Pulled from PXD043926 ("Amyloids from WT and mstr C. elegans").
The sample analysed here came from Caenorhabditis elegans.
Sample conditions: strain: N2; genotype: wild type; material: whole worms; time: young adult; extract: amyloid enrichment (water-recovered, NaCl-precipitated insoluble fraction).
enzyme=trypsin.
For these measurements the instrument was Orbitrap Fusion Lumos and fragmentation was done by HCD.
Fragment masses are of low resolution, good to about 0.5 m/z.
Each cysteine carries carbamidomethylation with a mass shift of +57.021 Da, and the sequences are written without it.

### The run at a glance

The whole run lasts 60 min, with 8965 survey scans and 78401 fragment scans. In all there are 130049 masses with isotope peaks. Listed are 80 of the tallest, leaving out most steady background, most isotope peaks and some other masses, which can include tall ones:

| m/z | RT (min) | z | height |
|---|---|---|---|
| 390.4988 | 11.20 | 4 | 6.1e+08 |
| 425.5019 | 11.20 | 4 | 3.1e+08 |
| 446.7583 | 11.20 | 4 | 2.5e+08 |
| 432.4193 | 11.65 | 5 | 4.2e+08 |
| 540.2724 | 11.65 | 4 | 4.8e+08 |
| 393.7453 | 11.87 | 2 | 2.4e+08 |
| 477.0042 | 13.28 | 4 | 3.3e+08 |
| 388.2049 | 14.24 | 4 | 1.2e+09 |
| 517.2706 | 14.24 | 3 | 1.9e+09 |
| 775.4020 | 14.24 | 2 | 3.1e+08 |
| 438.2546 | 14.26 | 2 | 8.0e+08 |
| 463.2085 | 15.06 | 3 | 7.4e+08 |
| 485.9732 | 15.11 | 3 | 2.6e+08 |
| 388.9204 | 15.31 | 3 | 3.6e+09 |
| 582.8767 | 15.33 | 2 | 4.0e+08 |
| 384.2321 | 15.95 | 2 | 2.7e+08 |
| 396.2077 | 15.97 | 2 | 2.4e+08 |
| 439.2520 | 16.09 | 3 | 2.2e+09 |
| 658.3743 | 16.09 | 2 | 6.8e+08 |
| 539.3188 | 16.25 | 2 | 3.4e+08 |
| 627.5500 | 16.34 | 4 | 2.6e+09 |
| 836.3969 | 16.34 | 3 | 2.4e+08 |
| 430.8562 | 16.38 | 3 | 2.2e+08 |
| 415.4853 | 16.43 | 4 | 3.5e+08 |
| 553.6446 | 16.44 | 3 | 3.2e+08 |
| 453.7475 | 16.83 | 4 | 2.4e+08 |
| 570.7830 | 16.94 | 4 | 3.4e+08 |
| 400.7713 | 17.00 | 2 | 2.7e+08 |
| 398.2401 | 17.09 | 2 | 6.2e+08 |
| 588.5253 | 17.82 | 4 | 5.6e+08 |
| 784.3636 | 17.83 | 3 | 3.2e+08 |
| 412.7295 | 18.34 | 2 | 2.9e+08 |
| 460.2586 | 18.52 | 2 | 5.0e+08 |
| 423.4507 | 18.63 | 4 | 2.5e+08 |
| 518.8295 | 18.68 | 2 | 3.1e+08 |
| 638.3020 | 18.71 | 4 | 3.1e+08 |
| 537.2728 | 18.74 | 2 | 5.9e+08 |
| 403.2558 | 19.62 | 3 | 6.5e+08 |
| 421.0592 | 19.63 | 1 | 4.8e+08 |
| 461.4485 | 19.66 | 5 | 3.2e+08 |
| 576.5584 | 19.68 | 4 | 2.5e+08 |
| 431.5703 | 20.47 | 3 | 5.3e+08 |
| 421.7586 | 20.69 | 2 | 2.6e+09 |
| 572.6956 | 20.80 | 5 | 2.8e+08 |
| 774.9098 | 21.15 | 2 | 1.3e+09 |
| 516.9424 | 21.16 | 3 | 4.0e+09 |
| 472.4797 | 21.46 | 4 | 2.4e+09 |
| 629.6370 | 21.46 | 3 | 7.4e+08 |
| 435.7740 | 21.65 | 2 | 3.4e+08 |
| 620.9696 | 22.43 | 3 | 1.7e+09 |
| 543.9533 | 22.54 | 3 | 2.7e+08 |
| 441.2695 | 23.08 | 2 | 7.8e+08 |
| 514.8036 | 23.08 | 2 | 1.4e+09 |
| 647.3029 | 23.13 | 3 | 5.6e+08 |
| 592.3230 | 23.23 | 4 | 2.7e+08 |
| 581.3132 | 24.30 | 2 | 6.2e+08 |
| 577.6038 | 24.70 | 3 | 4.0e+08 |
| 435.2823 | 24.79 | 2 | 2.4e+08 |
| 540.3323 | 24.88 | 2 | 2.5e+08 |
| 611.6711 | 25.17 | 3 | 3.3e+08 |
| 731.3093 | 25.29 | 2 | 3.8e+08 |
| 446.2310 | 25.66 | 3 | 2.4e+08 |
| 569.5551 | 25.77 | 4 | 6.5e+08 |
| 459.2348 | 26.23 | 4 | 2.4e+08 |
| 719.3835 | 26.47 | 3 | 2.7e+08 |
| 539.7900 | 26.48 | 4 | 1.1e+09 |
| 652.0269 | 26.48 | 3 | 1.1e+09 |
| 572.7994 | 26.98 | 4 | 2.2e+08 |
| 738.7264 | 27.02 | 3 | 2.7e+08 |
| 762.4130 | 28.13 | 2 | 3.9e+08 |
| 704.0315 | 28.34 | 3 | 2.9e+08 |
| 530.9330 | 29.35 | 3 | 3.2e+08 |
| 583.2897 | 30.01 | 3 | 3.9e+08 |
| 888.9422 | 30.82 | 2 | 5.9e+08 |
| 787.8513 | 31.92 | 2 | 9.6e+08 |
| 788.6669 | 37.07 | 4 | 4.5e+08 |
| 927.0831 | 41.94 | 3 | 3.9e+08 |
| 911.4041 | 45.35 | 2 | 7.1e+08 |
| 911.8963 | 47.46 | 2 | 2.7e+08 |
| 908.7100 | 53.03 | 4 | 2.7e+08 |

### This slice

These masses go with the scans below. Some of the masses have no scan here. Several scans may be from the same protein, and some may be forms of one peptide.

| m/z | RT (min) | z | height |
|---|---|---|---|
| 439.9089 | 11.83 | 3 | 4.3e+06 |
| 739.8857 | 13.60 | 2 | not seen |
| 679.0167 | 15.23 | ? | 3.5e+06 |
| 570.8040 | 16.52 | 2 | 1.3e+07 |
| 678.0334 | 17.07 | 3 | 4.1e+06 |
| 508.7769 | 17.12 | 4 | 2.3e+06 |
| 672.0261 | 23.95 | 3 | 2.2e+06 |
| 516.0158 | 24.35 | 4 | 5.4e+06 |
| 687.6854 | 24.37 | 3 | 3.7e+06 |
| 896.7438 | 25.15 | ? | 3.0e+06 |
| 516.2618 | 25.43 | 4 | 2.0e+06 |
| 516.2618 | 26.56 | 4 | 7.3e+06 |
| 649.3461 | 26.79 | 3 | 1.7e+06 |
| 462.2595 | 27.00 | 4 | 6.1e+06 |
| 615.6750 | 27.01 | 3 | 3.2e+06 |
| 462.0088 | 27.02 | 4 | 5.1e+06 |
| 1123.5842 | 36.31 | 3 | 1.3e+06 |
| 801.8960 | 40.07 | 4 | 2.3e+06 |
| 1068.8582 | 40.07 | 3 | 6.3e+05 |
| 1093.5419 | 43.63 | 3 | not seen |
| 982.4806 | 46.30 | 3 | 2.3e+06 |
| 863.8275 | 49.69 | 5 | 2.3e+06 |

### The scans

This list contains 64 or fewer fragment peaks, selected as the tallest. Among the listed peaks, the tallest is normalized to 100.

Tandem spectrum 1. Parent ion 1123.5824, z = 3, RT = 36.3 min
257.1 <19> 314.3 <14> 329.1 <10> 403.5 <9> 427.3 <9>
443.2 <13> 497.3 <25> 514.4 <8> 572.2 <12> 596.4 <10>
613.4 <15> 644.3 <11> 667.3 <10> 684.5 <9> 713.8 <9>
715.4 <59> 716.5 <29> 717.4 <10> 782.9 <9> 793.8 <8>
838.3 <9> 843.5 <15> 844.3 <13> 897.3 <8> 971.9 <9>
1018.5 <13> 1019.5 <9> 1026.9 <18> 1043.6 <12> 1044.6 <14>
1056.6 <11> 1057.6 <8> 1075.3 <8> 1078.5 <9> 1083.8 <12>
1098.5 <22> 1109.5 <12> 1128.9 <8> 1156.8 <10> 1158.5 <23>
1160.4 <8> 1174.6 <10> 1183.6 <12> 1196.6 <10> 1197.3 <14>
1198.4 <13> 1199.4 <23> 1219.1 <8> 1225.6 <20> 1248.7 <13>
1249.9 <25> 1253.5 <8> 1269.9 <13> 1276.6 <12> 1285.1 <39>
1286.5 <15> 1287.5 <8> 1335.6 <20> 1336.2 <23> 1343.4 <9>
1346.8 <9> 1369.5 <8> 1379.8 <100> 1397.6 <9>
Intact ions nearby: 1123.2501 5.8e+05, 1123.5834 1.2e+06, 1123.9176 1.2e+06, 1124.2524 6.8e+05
Interpreted peaks:
715.4: y6+
843.5: y7+ +Q
1043.6: y9+ +SL
1158.5: y10+ +D
1286.5: y11+ +Q
1248.7: y22++
257.1: b3+ +NAA
314.3: b4+ +G
443.2: b5+ +E
514.4: b6+ +A
613.4: b7+ +V
1369.5: y25-H2O++
497.3: b6-NH3+
596.4: b7-NH3+
716.5: y6+ iso1
1287.5: y11+ iso1
Best candidate: NAAGEAVSTATIEVQGKEVILQDSLQPQSLDR picked at isotope +1
Probability: 90%
Runners-up: nothing close

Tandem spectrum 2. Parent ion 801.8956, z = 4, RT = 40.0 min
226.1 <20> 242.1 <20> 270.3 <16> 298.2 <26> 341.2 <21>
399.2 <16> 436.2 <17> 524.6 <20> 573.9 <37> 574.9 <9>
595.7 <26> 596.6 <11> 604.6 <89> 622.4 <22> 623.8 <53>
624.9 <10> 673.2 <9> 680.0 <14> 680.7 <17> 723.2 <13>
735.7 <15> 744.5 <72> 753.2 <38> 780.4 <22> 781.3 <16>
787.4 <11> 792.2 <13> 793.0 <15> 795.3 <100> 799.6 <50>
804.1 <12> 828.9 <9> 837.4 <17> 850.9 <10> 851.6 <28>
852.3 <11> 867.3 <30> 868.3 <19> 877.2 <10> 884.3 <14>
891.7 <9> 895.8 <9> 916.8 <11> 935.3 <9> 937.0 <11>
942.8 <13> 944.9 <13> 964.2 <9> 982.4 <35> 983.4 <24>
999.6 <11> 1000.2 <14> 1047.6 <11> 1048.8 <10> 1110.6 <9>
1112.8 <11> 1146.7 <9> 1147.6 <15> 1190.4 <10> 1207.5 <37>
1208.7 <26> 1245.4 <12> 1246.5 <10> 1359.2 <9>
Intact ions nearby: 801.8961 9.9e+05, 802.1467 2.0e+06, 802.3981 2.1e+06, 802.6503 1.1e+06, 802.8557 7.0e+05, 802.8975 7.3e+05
Interpreted peaks:
436.2: y3+ +TCR
622.4: y4+ +W
780.4: y6+ +GT
867.3: y7+ +S
982.4: y8+ +D
1110.6: y9+ +Q
1207.5: y10+ +P
604.6: y10++
753.2: y13++ +PAE
1047.6: b9+
1146.7: b10+ +V
573.9: b10++
680.0: b12++ +VL
935.3: b17++
999.6: b18++ +E
242.1: b2-H2O+
623.8: b17+++ or b11++
850.9: b15++ or y15-H2O++
868.3: y7+ iso1
983.4: y8+ iso1
1208.7: y10+ iso1
Best candidate: MKAIHDFGFVVLQLTPAEPQDSGTWTCR
Probability: 99%
Runners-up: nothing close

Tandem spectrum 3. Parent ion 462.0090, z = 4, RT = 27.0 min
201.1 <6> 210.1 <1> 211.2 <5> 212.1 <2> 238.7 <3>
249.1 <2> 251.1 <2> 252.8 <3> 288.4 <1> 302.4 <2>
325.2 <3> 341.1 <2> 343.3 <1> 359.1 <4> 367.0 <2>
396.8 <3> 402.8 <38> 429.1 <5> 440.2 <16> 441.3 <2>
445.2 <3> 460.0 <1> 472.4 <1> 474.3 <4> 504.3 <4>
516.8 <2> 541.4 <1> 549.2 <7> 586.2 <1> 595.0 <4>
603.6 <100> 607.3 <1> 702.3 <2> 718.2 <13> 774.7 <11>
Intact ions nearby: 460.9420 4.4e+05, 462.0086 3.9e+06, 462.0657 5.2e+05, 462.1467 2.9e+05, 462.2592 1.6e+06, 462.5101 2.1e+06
Interpreted peaks:
474.3: y3+ +WLR
603.6: y9++
402.8: y9+++
718.2: y11++ +ND
774.7: y12++ +I
549.2: y13+++ +P
201.1: b2+ +VT
Best candidate: VTPINDPRLHVEWLR
Probability: 99%
Runners-up: nothing close

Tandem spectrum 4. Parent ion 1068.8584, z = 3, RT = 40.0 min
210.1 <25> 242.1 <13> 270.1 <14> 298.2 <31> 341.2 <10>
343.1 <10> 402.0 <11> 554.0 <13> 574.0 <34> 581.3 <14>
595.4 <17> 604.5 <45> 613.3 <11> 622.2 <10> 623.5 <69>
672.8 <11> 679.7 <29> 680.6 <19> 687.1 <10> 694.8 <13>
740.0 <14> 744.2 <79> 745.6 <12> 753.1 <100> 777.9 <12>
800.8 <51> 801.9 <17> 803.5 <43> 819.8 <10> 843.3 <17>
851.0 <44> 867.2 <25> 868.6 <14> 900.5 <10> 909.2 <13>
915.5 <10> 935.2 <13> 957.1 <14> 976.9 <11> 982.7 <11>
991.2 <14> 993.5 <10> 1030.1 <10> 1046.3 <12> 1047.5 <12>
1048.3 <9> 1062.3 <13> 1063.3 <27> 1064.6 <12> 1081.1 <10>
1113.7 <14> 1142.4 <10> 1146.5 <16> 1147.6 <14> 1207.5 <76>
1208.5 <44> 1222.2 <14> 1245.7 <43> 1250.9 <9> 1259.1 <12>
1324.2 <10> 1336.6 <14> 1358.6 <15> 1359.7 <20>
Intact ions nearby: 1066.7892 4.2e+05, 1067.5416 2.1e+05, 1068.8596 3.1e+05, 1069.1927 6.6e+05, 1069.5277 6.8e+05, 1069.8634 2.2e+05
Same neutral mass as scan 2, in a different charge state and at about the same time. Shared peaks include scan 2's b10++, b12++, b17++, y4+, y7+, y10+, y10++ and y13++.
Interpreted peaks:
622.2: y4+
867.2: y7+ +SGT
1207.5: y10+ +PQD
604.5: y10++
1336.6: y11+ +E
753.1: y13++ +PA
803.5: y14++ +T
1030.1: y18++
581.3: b5+
843.3: b7+ +DF
900.5: b8+ +G
1146.5: b10+ +FV
574.0: b10++
1245.7: b11+ +V
623.5: b11++
1358.6: b12+ +L
679.7: b12++
744.2: b13++ +Q
800.8: b14++ +L
851.0: b15++ +T
935.2: b17++ +PA
242.1: b2-H2O+
1147.6: b10+ iso1
1208.5: y10+ iso1
Best candidate: MKAIHDFGFVVLQLTPAEPQDSGTWTCR
Probability: 99%
Runners-up: nothing close

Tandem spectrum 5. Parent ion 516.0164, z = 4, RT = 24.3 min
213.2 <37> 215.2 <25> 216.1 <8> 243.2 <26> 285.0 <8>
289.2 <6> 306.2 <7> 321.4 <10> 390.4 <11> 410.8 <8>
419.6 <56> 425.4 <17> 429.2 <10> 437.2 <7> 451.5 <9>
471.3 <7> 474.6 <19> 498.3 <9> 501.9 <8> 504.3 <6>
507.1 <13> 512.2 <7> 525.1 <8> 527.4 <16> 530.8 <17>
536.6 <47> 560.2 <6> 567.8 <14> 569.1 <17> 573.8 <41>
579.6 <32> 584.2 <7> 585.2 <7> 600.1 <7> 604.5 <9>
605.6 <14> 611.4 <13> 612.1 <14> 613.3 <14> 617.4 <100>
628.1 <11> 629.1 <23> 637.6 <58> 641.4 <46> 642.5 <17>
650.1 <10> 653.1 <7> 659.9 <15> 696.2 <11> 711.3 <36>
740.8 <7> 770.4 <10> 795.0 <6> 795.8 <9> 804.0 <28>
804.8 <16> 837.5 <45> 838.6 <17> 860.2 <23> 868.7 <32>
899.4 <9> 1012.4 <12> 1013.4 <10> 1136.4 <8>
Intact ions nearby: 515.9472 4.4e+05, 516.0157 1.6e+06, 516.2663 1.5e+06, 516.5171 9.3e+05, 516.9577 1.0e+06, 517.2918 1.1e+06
Interpreted peaks:
289.2: y2+ +NR
390.4: y3+ +T
527.4: y4+ +H
837.5: y7+ +PVN
569.1: y10++ +NGQ
637.6: y11++ +H
425.4: y11+++
804.0: y13++ +WF
536.6: y13+++
868.7: y14++ +E
579.6: y14+++
617.4: y15+++ +I
650.1: y16+++ +V
213.2: b2+ +LV
795.0: y13-H2O++
437.2: b4-H2O+
770.4: b6-H2O+
321.4: y5++ or b5++
641.4: y5+ or b5+
711.3: y12++ or b12++
838.6: y7+ iso1
Best candidate: LVIEWFHNGQPVNHTNR
Probability: 99%
Runners-up: nothing close

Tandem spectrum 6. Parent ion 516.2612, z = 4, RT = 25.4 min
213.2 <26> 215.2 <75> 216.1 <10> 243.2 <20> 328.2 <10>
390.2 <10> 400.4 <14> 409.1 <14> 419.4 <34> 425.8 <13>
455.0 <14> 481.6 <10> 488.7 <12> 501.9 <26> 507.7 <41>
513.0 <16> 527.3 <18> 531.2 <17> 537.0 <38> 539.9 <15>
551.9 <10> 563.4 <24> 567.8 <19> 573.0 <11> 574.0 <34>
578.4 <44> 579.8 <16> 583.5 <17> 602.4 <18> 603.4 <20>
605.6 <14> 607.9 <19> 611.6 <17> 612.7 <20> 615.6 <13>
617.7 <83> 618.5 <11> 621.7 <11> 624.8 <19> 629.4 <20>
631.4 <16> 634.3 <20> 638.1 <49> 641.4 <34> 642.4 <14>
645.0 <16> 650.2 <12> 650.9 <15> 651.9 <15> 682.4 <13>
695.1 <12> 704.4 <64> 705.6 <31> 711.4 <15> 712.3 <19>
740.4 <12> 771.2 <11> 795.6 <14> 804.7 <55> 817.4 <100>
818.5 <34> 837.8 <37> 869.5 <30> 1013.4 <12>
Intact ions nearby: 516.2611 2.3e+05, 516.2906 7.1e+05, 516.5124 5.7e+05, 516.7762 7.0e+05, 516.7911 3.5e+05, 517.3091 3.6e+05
Against scan 5, the neutral mass is about 0.98 Da heavier. Recurring here: that scan's b2+, y3+, y4+, y13+++ and y15+++.
Interpreted peaks:
390.2: y3+ +TNR
527.3: y4+ +H
740.4: y6+ +VN
419.4: y7++ +P
638.1: y11++
804.7: y13++ +WF
537.0: y13+++
617.7: y15+++ +IE
213.2: b2+ +LV
641.4: y5+ or b5+
711.4: y12++ or b12++
Best candidate: LVIEWFHN(deam)GQPVNHTNR
Probability: 80%
Runners-up: LVIEWFHNGQPVN(deam)HTNR, 5%

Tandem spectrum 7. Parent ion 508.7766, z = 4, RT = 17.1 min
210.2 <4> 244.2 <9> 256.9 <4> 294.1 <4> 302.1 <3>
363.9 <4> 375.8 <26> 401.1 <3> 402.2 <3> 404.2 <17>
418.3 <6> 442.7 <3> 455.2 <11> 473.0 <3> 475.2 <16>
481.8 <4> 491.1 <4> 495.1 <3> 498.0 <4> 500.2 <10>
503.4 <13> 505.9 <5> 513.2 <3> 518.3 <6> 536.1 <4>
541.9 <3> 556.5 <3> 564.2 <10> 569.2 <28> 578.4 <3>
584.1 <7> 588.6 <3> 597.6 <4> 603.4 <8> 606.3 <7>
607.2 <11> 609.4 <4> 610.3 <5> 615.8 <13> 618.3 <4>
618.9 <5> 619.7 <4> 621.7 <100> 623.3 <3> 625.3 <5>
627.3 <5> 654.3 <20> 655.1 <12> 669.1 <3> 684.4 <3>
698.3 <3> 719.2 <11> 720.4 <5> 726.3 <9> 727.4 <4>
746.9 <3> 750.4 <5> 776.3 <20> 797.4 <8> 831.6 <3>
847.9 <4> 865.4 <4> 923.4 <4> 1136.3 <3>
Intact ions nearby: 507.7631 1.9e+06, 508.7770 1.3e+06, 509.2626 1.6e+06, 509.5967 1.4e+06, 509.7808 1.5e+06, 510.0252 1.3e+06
Interpreted peaks:
244.2: y2+ +PK
606.3: y5+ +TCT
719.2: y6+ +L
475.2: y8++ +TK
518.3: y9++ +S
569.2: y10++ +T
618.3: y11++ +V
746.9: y14++ +GEA
621.7: y17+++ +NRV
726.3: b7+
797.4: b8+ +A
654.3: y12++ or y18+++
720.4: y6+ iso1
727.4: b7+ iso1
Best candidate: AVNRVGEAVTSTKLTCTPK
Probability: 99%
Runners-up: nothing close

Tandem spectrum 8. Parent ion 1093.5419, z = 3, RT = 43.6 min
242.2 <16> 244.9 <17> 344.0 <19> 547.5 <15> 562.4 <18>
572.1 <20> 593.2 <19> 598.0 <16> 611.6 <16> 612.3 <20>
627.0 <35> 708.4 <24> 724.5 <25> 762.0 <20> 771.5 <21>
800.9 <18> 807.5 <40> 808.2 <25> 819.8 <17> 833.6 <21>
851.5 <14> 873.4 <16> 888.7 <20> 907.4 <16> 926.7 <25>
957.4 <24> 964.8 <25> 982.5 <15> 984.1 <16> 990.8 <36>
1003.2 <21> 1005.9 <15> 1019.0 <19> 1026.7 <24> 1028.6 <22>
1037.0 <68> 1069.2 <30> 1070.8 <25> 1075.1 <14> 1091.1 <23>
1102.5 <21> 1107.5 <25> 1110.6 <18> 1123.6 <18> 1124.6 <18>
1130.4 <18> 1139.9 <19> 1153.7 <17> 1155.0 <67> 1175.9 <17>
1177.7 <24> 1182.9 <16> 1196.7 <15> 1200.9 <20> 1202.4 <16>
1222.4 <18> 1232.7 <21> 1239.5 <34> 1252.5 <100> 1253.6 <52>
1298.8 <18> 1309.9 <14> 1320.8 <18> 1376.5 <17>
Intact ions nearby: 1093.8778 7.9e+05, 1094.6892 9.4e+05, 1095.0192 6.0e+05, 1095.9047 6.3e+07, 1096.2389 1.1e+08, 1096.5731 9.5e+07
Interpreted peaks:
1252.5: y10+
627.0: y10++
708.4: y11++ +Y
807.5: y13++ +PT
907.4: y15++ +IS
1028.6: y17++ +LE
242.2: b2+ +IK
1123.6: b10+
562.4: b10++
593.2: y4-H2O+
1069.2: y18-H2O++
1253.6: y10+ iso1
Best candidate: IKTINSFGYVVLEISPTYPEDNGEYICR picked at isotope +1
Probability: 85%
Runners-up: nothing close

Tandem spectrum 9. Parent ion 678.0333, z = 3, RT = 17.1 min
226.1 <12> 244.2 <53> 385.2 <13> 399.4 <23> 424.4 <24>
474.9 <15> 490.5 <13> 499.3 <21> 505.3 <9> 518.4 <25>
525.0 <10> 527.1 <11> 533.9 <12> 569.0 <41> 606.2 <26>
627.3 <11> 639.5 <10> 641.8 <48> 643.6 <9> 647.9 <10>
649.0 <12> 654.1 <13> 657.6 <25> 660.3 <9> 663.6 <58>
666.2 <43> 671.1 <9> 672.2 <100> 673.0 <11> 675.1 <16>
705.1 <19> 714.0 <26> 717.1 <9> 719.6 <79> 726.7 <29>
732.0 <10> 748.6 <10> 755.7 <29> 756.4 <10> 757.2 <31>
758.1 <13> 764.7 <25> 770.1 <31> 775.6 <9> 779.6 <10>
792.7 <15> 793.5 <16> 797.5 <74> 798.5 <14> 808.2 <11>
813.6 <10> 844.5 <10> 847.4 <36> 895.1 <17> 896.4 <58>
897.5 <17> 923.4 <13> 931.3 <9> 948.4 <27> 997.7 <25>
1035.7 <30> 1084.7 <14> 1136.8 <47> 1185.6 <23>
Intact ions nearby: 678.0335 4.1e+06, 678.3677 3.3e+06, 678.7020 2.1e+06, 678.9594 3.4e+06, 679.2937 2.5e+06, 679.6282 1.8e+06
The same neutral mass as scan 7, at another charge and at about the same time. Recurring here: scan 7's b8+, y2+, y5+, y6+, y8++, y9++ and y10++.
Interpreted peaks:
244.2: y2+ +PK
505.3: y4+ +CT
606.2: y5+ +T
719.6: y6+ +L
847.4: y7+ +K
948.4: y8+ +T
474.9: y8++
1035.7: y9+ +S
518.4: y9++
1136.8: y10+ +T
569.0: y10++
654.1: y12++ +AV
797.5: b8+
399.4: b8++
896.4: b9+ +V
997.7: b10+ +T
499.3: b10++
1084.7: b11+ +S
1185.6: b12+ +T
657.6: b13++ +K
714.0: b14++ +L
764.7: b15++ +T
844.5: b16++ +C
895.1: b17++ +T
226.1: y2-H2O+
490.5: b10-H2O++
533.9: b11-H2O++
705.1: b14-H2O++
755.7: b15-H2O++
424.4: b4-NH3+ or y7++
672.2: precursor-H2O+++
798.5: b8+ iso1
897.5: b9+ iso1
Best candidate: AVNRVGEAVTSTKLTCTPK
Probability: 99%
Runners-up: nothing close

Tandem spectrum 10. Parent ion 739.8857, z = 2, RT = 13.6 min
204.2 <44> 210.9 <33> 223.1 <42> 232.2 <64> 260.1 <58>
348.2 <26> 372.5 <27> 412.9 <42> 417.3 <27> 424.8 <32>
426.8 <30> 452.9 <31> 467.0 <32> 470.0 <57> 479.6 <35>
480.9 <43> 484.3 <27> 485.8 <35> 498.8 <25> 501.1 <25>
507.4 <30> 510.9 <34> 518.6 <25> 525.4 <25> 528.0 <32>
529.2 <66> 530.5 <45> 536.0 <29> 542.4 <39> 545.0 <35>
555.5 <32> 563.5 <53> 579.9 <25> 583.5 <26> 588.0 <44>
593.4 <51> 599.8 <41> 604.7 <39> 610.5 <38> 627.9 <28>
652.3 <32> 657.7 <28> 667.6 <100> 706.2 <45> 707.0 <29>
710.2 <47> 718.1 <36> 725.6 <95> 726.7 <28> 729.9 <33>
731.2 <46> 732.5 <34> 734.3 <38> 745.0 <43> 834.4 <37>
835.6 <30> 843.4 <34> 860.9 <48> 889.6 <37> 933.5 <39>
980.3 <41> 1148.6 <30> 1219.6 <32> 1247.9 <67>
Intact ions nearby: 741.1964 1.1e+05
Interpreted peaks:
204.2: y2+ +GK
706.2: y8+
834.4: y9+ +K
933.5: y10+ +V
1148.6: y12+ +TN
1219.6: y13+ +A
610.5: y13++
260.1: b2+ +CV
529.2: b5-NH3+
232.2: a2+
731.2: precursor-H2O++
Best candidate: CVATNVKGSATSVGK
Probability: 75%
Runners-up: nothing close

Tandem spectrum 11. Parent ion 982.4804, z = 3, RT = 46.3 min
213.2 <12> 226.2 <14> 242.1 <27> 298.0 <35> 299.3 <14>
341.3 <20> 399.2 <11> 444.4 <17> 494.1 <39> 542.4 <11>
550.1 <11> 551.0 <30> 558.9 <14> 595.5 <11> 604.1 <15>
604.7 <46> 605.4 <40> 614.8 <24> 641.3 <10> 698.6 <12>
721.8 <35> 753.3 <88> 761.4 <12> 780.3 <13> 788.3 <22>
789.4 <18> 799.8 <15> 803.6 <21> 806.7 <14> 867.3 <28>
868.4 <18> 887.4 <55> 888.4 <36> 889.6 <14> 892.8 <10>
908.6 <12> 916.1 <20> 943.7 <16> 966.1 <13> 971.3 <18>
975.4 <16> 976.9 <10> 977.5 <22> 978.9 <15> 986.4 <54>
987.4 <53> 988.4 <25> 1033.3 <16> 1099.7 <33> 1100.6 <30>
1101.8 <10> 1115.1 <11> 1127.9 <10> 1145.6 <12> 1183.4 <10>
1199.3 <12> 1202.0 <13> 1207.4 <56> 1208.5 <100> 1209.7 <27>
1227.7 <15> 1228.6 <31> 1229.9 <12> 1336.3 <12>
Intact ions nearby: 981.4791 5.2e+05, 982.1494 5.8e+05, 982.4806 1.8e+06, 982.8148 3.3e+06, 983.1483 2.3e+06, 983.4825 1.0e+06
Compared with scan 2, the neutral mass is about 259.13 Da lighter. Shared peaks include scan 2's y6+, y7+, y10+, y10++ and y13++. Moved by the same mass, divided by the ion's charge: scan 2's b9+ to 788.3 (b7+ here), b10+ to 887.4 (b8+ here), b10++ to 444.4 (b8++ here).
Interpreted peaks:
780.3: y6+
867.3: y7+ +S
1207.4: y10+ +PQD
604.7: y10++
753.3: y13++ +PAE
803.6: y14++ +T
641.3: b6+
788.3: b7+ +F
887.4: b8+ +V
444.4: b8++
986.4: b9+ +V
494.1: b9++
1099.7: b10+ +L
1227.7: b11+ +Q
721.8: b13++ +LT
868.4: y7+ iso1
888.4: b8+ iso1
Best candidate: AIHDFGFVVLQLTPAEPQDSGTWTCR
Probability: 90%
Runners-up: nothing close

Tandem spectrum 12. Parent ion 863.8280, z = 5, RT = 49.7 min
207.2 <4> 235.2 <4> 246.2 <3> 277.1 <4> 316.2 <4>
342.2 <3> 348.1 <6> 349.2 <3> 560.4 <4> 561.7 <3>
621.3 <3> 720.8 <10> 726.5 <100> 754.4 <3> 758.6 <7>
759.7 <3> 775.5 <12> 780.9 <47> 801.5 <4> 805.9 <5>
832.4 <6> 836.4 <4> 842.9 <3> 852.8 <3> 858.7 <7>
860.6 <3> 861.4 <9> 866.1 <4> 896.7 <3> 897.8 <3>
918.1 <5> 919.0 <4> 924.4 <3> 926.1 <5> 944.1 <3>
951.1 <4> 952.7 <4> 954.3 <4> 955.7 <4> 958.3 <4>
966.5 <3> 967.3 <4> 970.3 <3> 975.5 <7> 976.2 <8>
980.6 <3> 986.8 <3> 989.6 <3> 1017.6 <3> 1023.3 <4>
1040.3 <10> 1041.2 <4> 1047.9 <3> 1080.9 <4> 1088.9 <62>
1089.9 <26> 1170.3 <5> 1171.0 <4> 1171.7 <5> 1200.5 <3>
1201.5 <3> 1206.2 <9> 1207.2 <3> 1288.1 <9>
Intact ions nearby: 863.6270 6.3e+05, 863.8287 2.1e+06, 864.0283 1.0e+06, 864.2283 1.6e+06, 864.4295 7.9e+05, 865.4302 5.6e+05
Interpreted peaks:
246.2: y2+ +AR
560.4: y5+ +KGE
861.4: y15++
1040.3: y18++ +EDN
1088.9: y19++ +P
621.3: b5+
1200.5: b10+
Best candidate: FKPTFEFGFVSLDILYAYPEDNGDYELVVRNDKGEAR picked at isotope +1
Probability: 80%
Runners-up: FKPTFEFGFVSLDILYAYPEDN(deam)GDYELVVRNDKGEAR, 10%; FKPTFEFGFVSLDILYAYPEDNGDYELVVRN(deam)DKGEAR, 5%

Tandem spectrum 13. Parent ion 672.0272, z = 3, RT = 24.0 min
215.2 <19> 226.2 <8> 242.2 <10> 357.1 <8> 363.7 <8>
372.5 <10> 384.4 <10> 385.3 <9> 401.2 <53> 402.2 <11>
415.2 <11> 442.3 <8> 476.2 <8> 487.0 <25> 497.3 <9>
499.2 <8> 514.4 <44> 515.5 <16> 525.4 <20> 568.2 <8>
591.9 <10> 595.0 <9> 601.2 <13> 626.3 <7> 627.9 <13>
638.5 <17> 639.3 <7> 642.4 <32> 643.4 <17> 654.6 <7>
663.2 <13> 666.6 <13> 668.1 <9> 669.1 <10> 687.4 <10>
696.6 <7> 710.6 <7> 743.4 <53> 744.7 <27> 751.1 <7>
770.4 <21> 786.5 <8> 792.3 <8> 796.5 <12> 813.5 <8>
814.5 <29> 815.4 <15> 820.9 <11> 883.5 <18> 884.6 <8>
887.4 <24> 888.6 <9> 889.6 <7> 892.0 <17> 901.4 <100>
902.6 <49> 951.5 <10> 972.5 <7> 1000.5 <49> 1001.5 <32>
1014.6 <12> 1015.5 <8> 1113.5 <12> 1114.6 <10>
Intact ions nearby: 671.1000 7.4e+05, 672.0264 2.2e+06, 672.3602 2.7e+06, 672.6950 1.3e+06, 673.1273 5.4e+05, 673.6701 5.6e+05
Interpreted peaks:
401.2: y3+ +PER
514.4: y4+ +L
642.4: y5+ +Q
743.4: y6+ +T
372.5: y6++
814.5: y7+ +A
901.4: y8+ +S
1014.6: y9+ +I
770.4: y14++
820.9: y15++ +T
215.2: b2+ +LT
476.2: b4+ +CT
887.4: b8+
1000.5: b9+ +I
1113.5: b10+ +I
687.4: b13++ +SAT
751.1: b14++ +Q
497.3: y4-NH3+
796.5: y7-H2O+
883.5: y8-H2O+
357.1: b3-H2O+
813.5: b7-NH3+
591.9: b11-H2O++
402.2: y3+ iso1
515.5: y4+ iso1
643.4: y5+ iso1
815.4: y7+ iso1
884.6: y8-H2O+ iso1
888.6: b8+ iso1
902.6: y8+ iso1
1001.5: b9+ iso1
1015.5: y9+ iso1
1114.6: b10+ iso1
Best candidate: LTCTPKEGIISATQLPER
Probability: 99%
Runners-up: nothing close

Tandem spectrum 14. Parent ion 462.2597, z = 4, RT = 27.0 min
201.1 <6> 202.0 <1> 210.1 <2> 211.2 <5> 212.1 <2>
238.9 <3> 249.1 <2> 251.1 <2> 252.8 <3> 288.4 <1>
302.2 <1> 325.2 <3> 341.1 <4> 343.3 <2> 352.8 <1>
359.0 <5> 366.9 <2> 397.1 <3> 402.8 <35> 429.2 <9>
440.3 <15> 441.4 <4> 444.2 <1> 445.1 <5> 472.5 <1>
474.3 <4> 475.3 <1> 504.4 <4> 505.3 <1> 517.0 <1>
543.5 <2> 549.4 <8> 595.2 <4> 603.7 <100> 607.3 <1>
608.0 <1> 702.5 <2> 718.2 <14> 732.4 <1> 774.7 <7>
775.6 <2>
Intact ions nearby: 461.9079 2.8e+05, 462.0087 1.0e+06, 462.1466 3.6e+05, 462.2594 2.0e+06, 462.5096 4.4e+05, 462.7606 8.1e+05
Interpreted peaks:
474.3: y3+ +WLR
702.5: y5+ +VE
603.7: y9++
402.8: y9+++
718.2: y11++ +ND
774.7: y12++ +I
549.4: y13+++ +P
201.1: b2+ +VT
475.3: y3+ iso1
Best candidate: VTPINDPRLHVEWLR picked at isotope +1
Probability: 99%
Runners-up: nothing close

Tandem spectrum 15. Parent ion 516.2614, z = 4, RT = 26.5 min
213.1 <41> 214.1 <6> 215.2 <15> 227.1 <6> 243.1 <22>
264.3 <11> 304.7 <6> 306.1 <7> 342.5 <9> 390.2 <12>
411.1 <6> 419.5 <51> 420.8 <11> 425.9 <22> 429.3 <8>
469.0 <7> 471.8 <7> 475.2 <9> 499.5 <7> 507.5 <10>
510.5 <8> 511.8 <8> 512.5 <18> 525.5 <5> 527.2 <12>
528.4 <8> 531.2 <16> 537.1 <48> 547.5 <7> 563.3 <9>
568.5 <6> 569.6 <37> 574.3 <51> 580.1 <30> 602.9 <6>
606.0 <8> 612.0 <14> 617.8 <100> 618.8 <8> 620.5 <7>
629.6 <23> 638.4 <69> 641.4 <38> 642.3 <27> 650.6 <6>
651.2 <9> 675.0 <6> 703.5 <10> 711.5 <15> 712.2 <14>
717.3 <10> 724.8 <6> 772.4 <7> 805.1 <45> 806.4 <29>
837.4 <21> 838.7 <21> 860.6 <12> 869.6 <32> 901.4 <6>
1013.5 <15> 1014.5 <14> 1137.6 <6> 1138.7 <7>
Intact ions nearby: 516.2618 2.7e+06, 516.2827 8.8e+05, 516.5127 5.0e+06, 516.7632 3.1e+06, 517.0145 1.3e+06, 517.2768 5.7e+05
Compared with scan 5, the neutral mass is about 0.98 Da heavier. The peaks in common include that scan's b2+, y3+, y4+, y7+, y10++, y11+++, y15+++ and y16+++.
Interpreted peaks:
390.2: y3+ +TNR
527.2: y4+ +H
264.3: y4++
837.4: y7+ +PVN
419.5: y7++
1137.6: y10+ +N(deam)GQ
569.6: y10++
425.9: y11+++ +H
617.8: y15+++
650.6: y16+++ +V
213.1: b2+ +LV
641.4: y5+ or b5+
711.5: y12++ or b12++
Best candidate: LVIEWFHN(deam)GQPVNHTNR
Probability: 70%
Runners-up: LVIEWFHNGQPVN(deam)HTNR, 25%

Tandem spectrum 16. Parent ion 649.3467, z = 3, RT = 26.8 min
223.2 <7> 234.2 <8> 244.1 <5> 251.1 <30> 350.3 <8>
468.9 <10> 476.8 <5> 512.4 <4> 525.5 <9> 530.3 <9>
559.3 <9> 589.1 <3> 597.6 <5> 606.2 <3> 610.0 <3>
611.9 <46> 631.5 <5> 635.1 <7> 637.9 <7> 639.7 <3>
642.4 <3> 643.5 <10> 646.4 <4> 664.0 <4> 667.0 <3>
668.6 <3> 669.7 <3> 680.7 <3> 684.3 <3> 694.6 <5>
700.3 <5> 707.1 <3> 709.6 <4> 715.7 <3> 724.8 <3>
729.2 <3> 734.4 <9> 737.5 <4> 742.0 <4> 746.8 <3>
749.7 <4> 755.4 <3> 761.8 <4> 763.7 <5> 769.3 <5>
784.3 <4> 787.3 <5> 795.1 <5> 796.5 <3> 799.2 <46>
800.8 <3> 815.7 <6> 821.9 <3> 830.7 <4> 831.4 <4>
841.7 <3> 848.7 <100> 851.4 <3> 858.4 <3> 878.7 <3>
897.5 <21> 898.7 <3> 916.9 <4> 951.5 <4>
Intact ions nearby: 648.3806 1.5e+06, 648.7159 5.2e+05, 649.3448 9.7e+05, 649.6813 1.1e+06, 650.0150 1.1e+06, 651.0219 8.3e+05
Interpreted peaks:
559.3: y5+
897.5: y9+
799.2: y14++
848.7: y15++ +V
611.9: y16+++ +H
251.1: b2+ +LH
350.3: b3+ +V
525.5: b8++
637.9: b11++ +GAP
244.1: y2-H2O+
234.2: b2-NH3+
223.2: a2+
643.5: precursor-H2O+++
Best candidate: LHVEWLRN(deam)GAPLPEASR
Probability: 95%
Runners-up: nothing close

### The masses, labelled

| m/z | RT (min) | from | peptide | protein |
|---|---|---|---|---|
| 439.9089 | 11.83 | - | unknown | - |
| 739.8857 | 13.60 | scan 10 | CVATNVKGSATSVGK (uncertain) | ketn-1, if the peptide is right |
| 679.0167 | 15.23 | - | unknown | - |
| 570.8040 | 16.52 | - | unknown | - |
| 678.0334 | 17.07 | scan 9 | AVNRVGEAVTSTKLTCTPK | ketn-1 |
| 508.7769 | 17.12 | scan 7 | AVNRVGEAVTSTKLTCTPK | ketn-1 |
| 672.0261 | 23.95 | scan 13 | LTCTPKEGIISATQLPER | ketn-1 |
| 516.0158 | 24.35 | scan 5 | LVIEWFHNGQPVNHTNR | ketn-1 |
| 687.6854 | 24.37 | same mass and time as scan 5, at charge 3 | LVIEWFHNGQPVNHTNR | ketn-1 |
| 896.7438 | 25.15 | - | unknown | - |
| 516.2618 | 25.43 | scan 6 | LVIEWFHN(deam)GQPVNHTNR (site uncertain) | ketn-1 |
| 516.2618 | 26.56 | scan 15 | LVIEWFHN(deam)GQPVNHTNR (site uncertain) | ketn-1 |
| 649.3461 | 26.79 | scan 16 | LHVEWLRN(deam)GAPLPEASR | ketn-1 |
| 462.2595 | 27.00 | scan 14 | VTPINDPRLHVEWLR picked at isotope +1 | ketn-1 |
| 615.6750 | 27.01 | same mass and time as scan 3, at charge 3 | VTPINDPRLHVEWLR | ketn-1 |
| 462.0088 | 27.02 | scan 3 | VTPINDPRLHVEWLR | ketn-1 |
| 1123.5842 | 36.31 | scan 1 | NAAGEAVSTATIEVQGKEVILQDSLQPQSLDR picked at isotope +1 | ketn-1 |
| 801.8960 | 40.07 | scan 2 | MKAIHDFGFVVLQLTPAEPQDSGTWTCR | ketn-1 |
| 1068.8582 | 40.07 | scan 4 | MKAIHDFGFVVLQLTPAEPQDSGTWTCR | ketn-1 |
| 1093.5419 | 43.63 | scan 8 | IKTINSFGYVVLEISPTYPEDNGEYICR picked at isotope +1 | ketn-1 |
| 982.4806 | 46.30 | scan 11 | AIHDFGFVVLQLTPAEPQDSGTWTCR | ketn-1 |
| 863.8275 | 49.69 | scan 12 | FKPTFEFGFVSLDILYAYPEDNGDYELVVRNDKGEAR picked at isotope +1 (uncertain) | ketn-1 |

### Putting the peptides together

- Scans 1, 2, 3, 4, 5, 6, 7, 8, 9, 11, 12, 13, 14, 15 and 16: 10 peptides of Kettin homolog (ketn-1, V6CLP5). These scans cover residues 3261-3292, 3497-3555, 3616-3660 and 3846-3907 of its 4963 residues. Scan 10 may belong here too.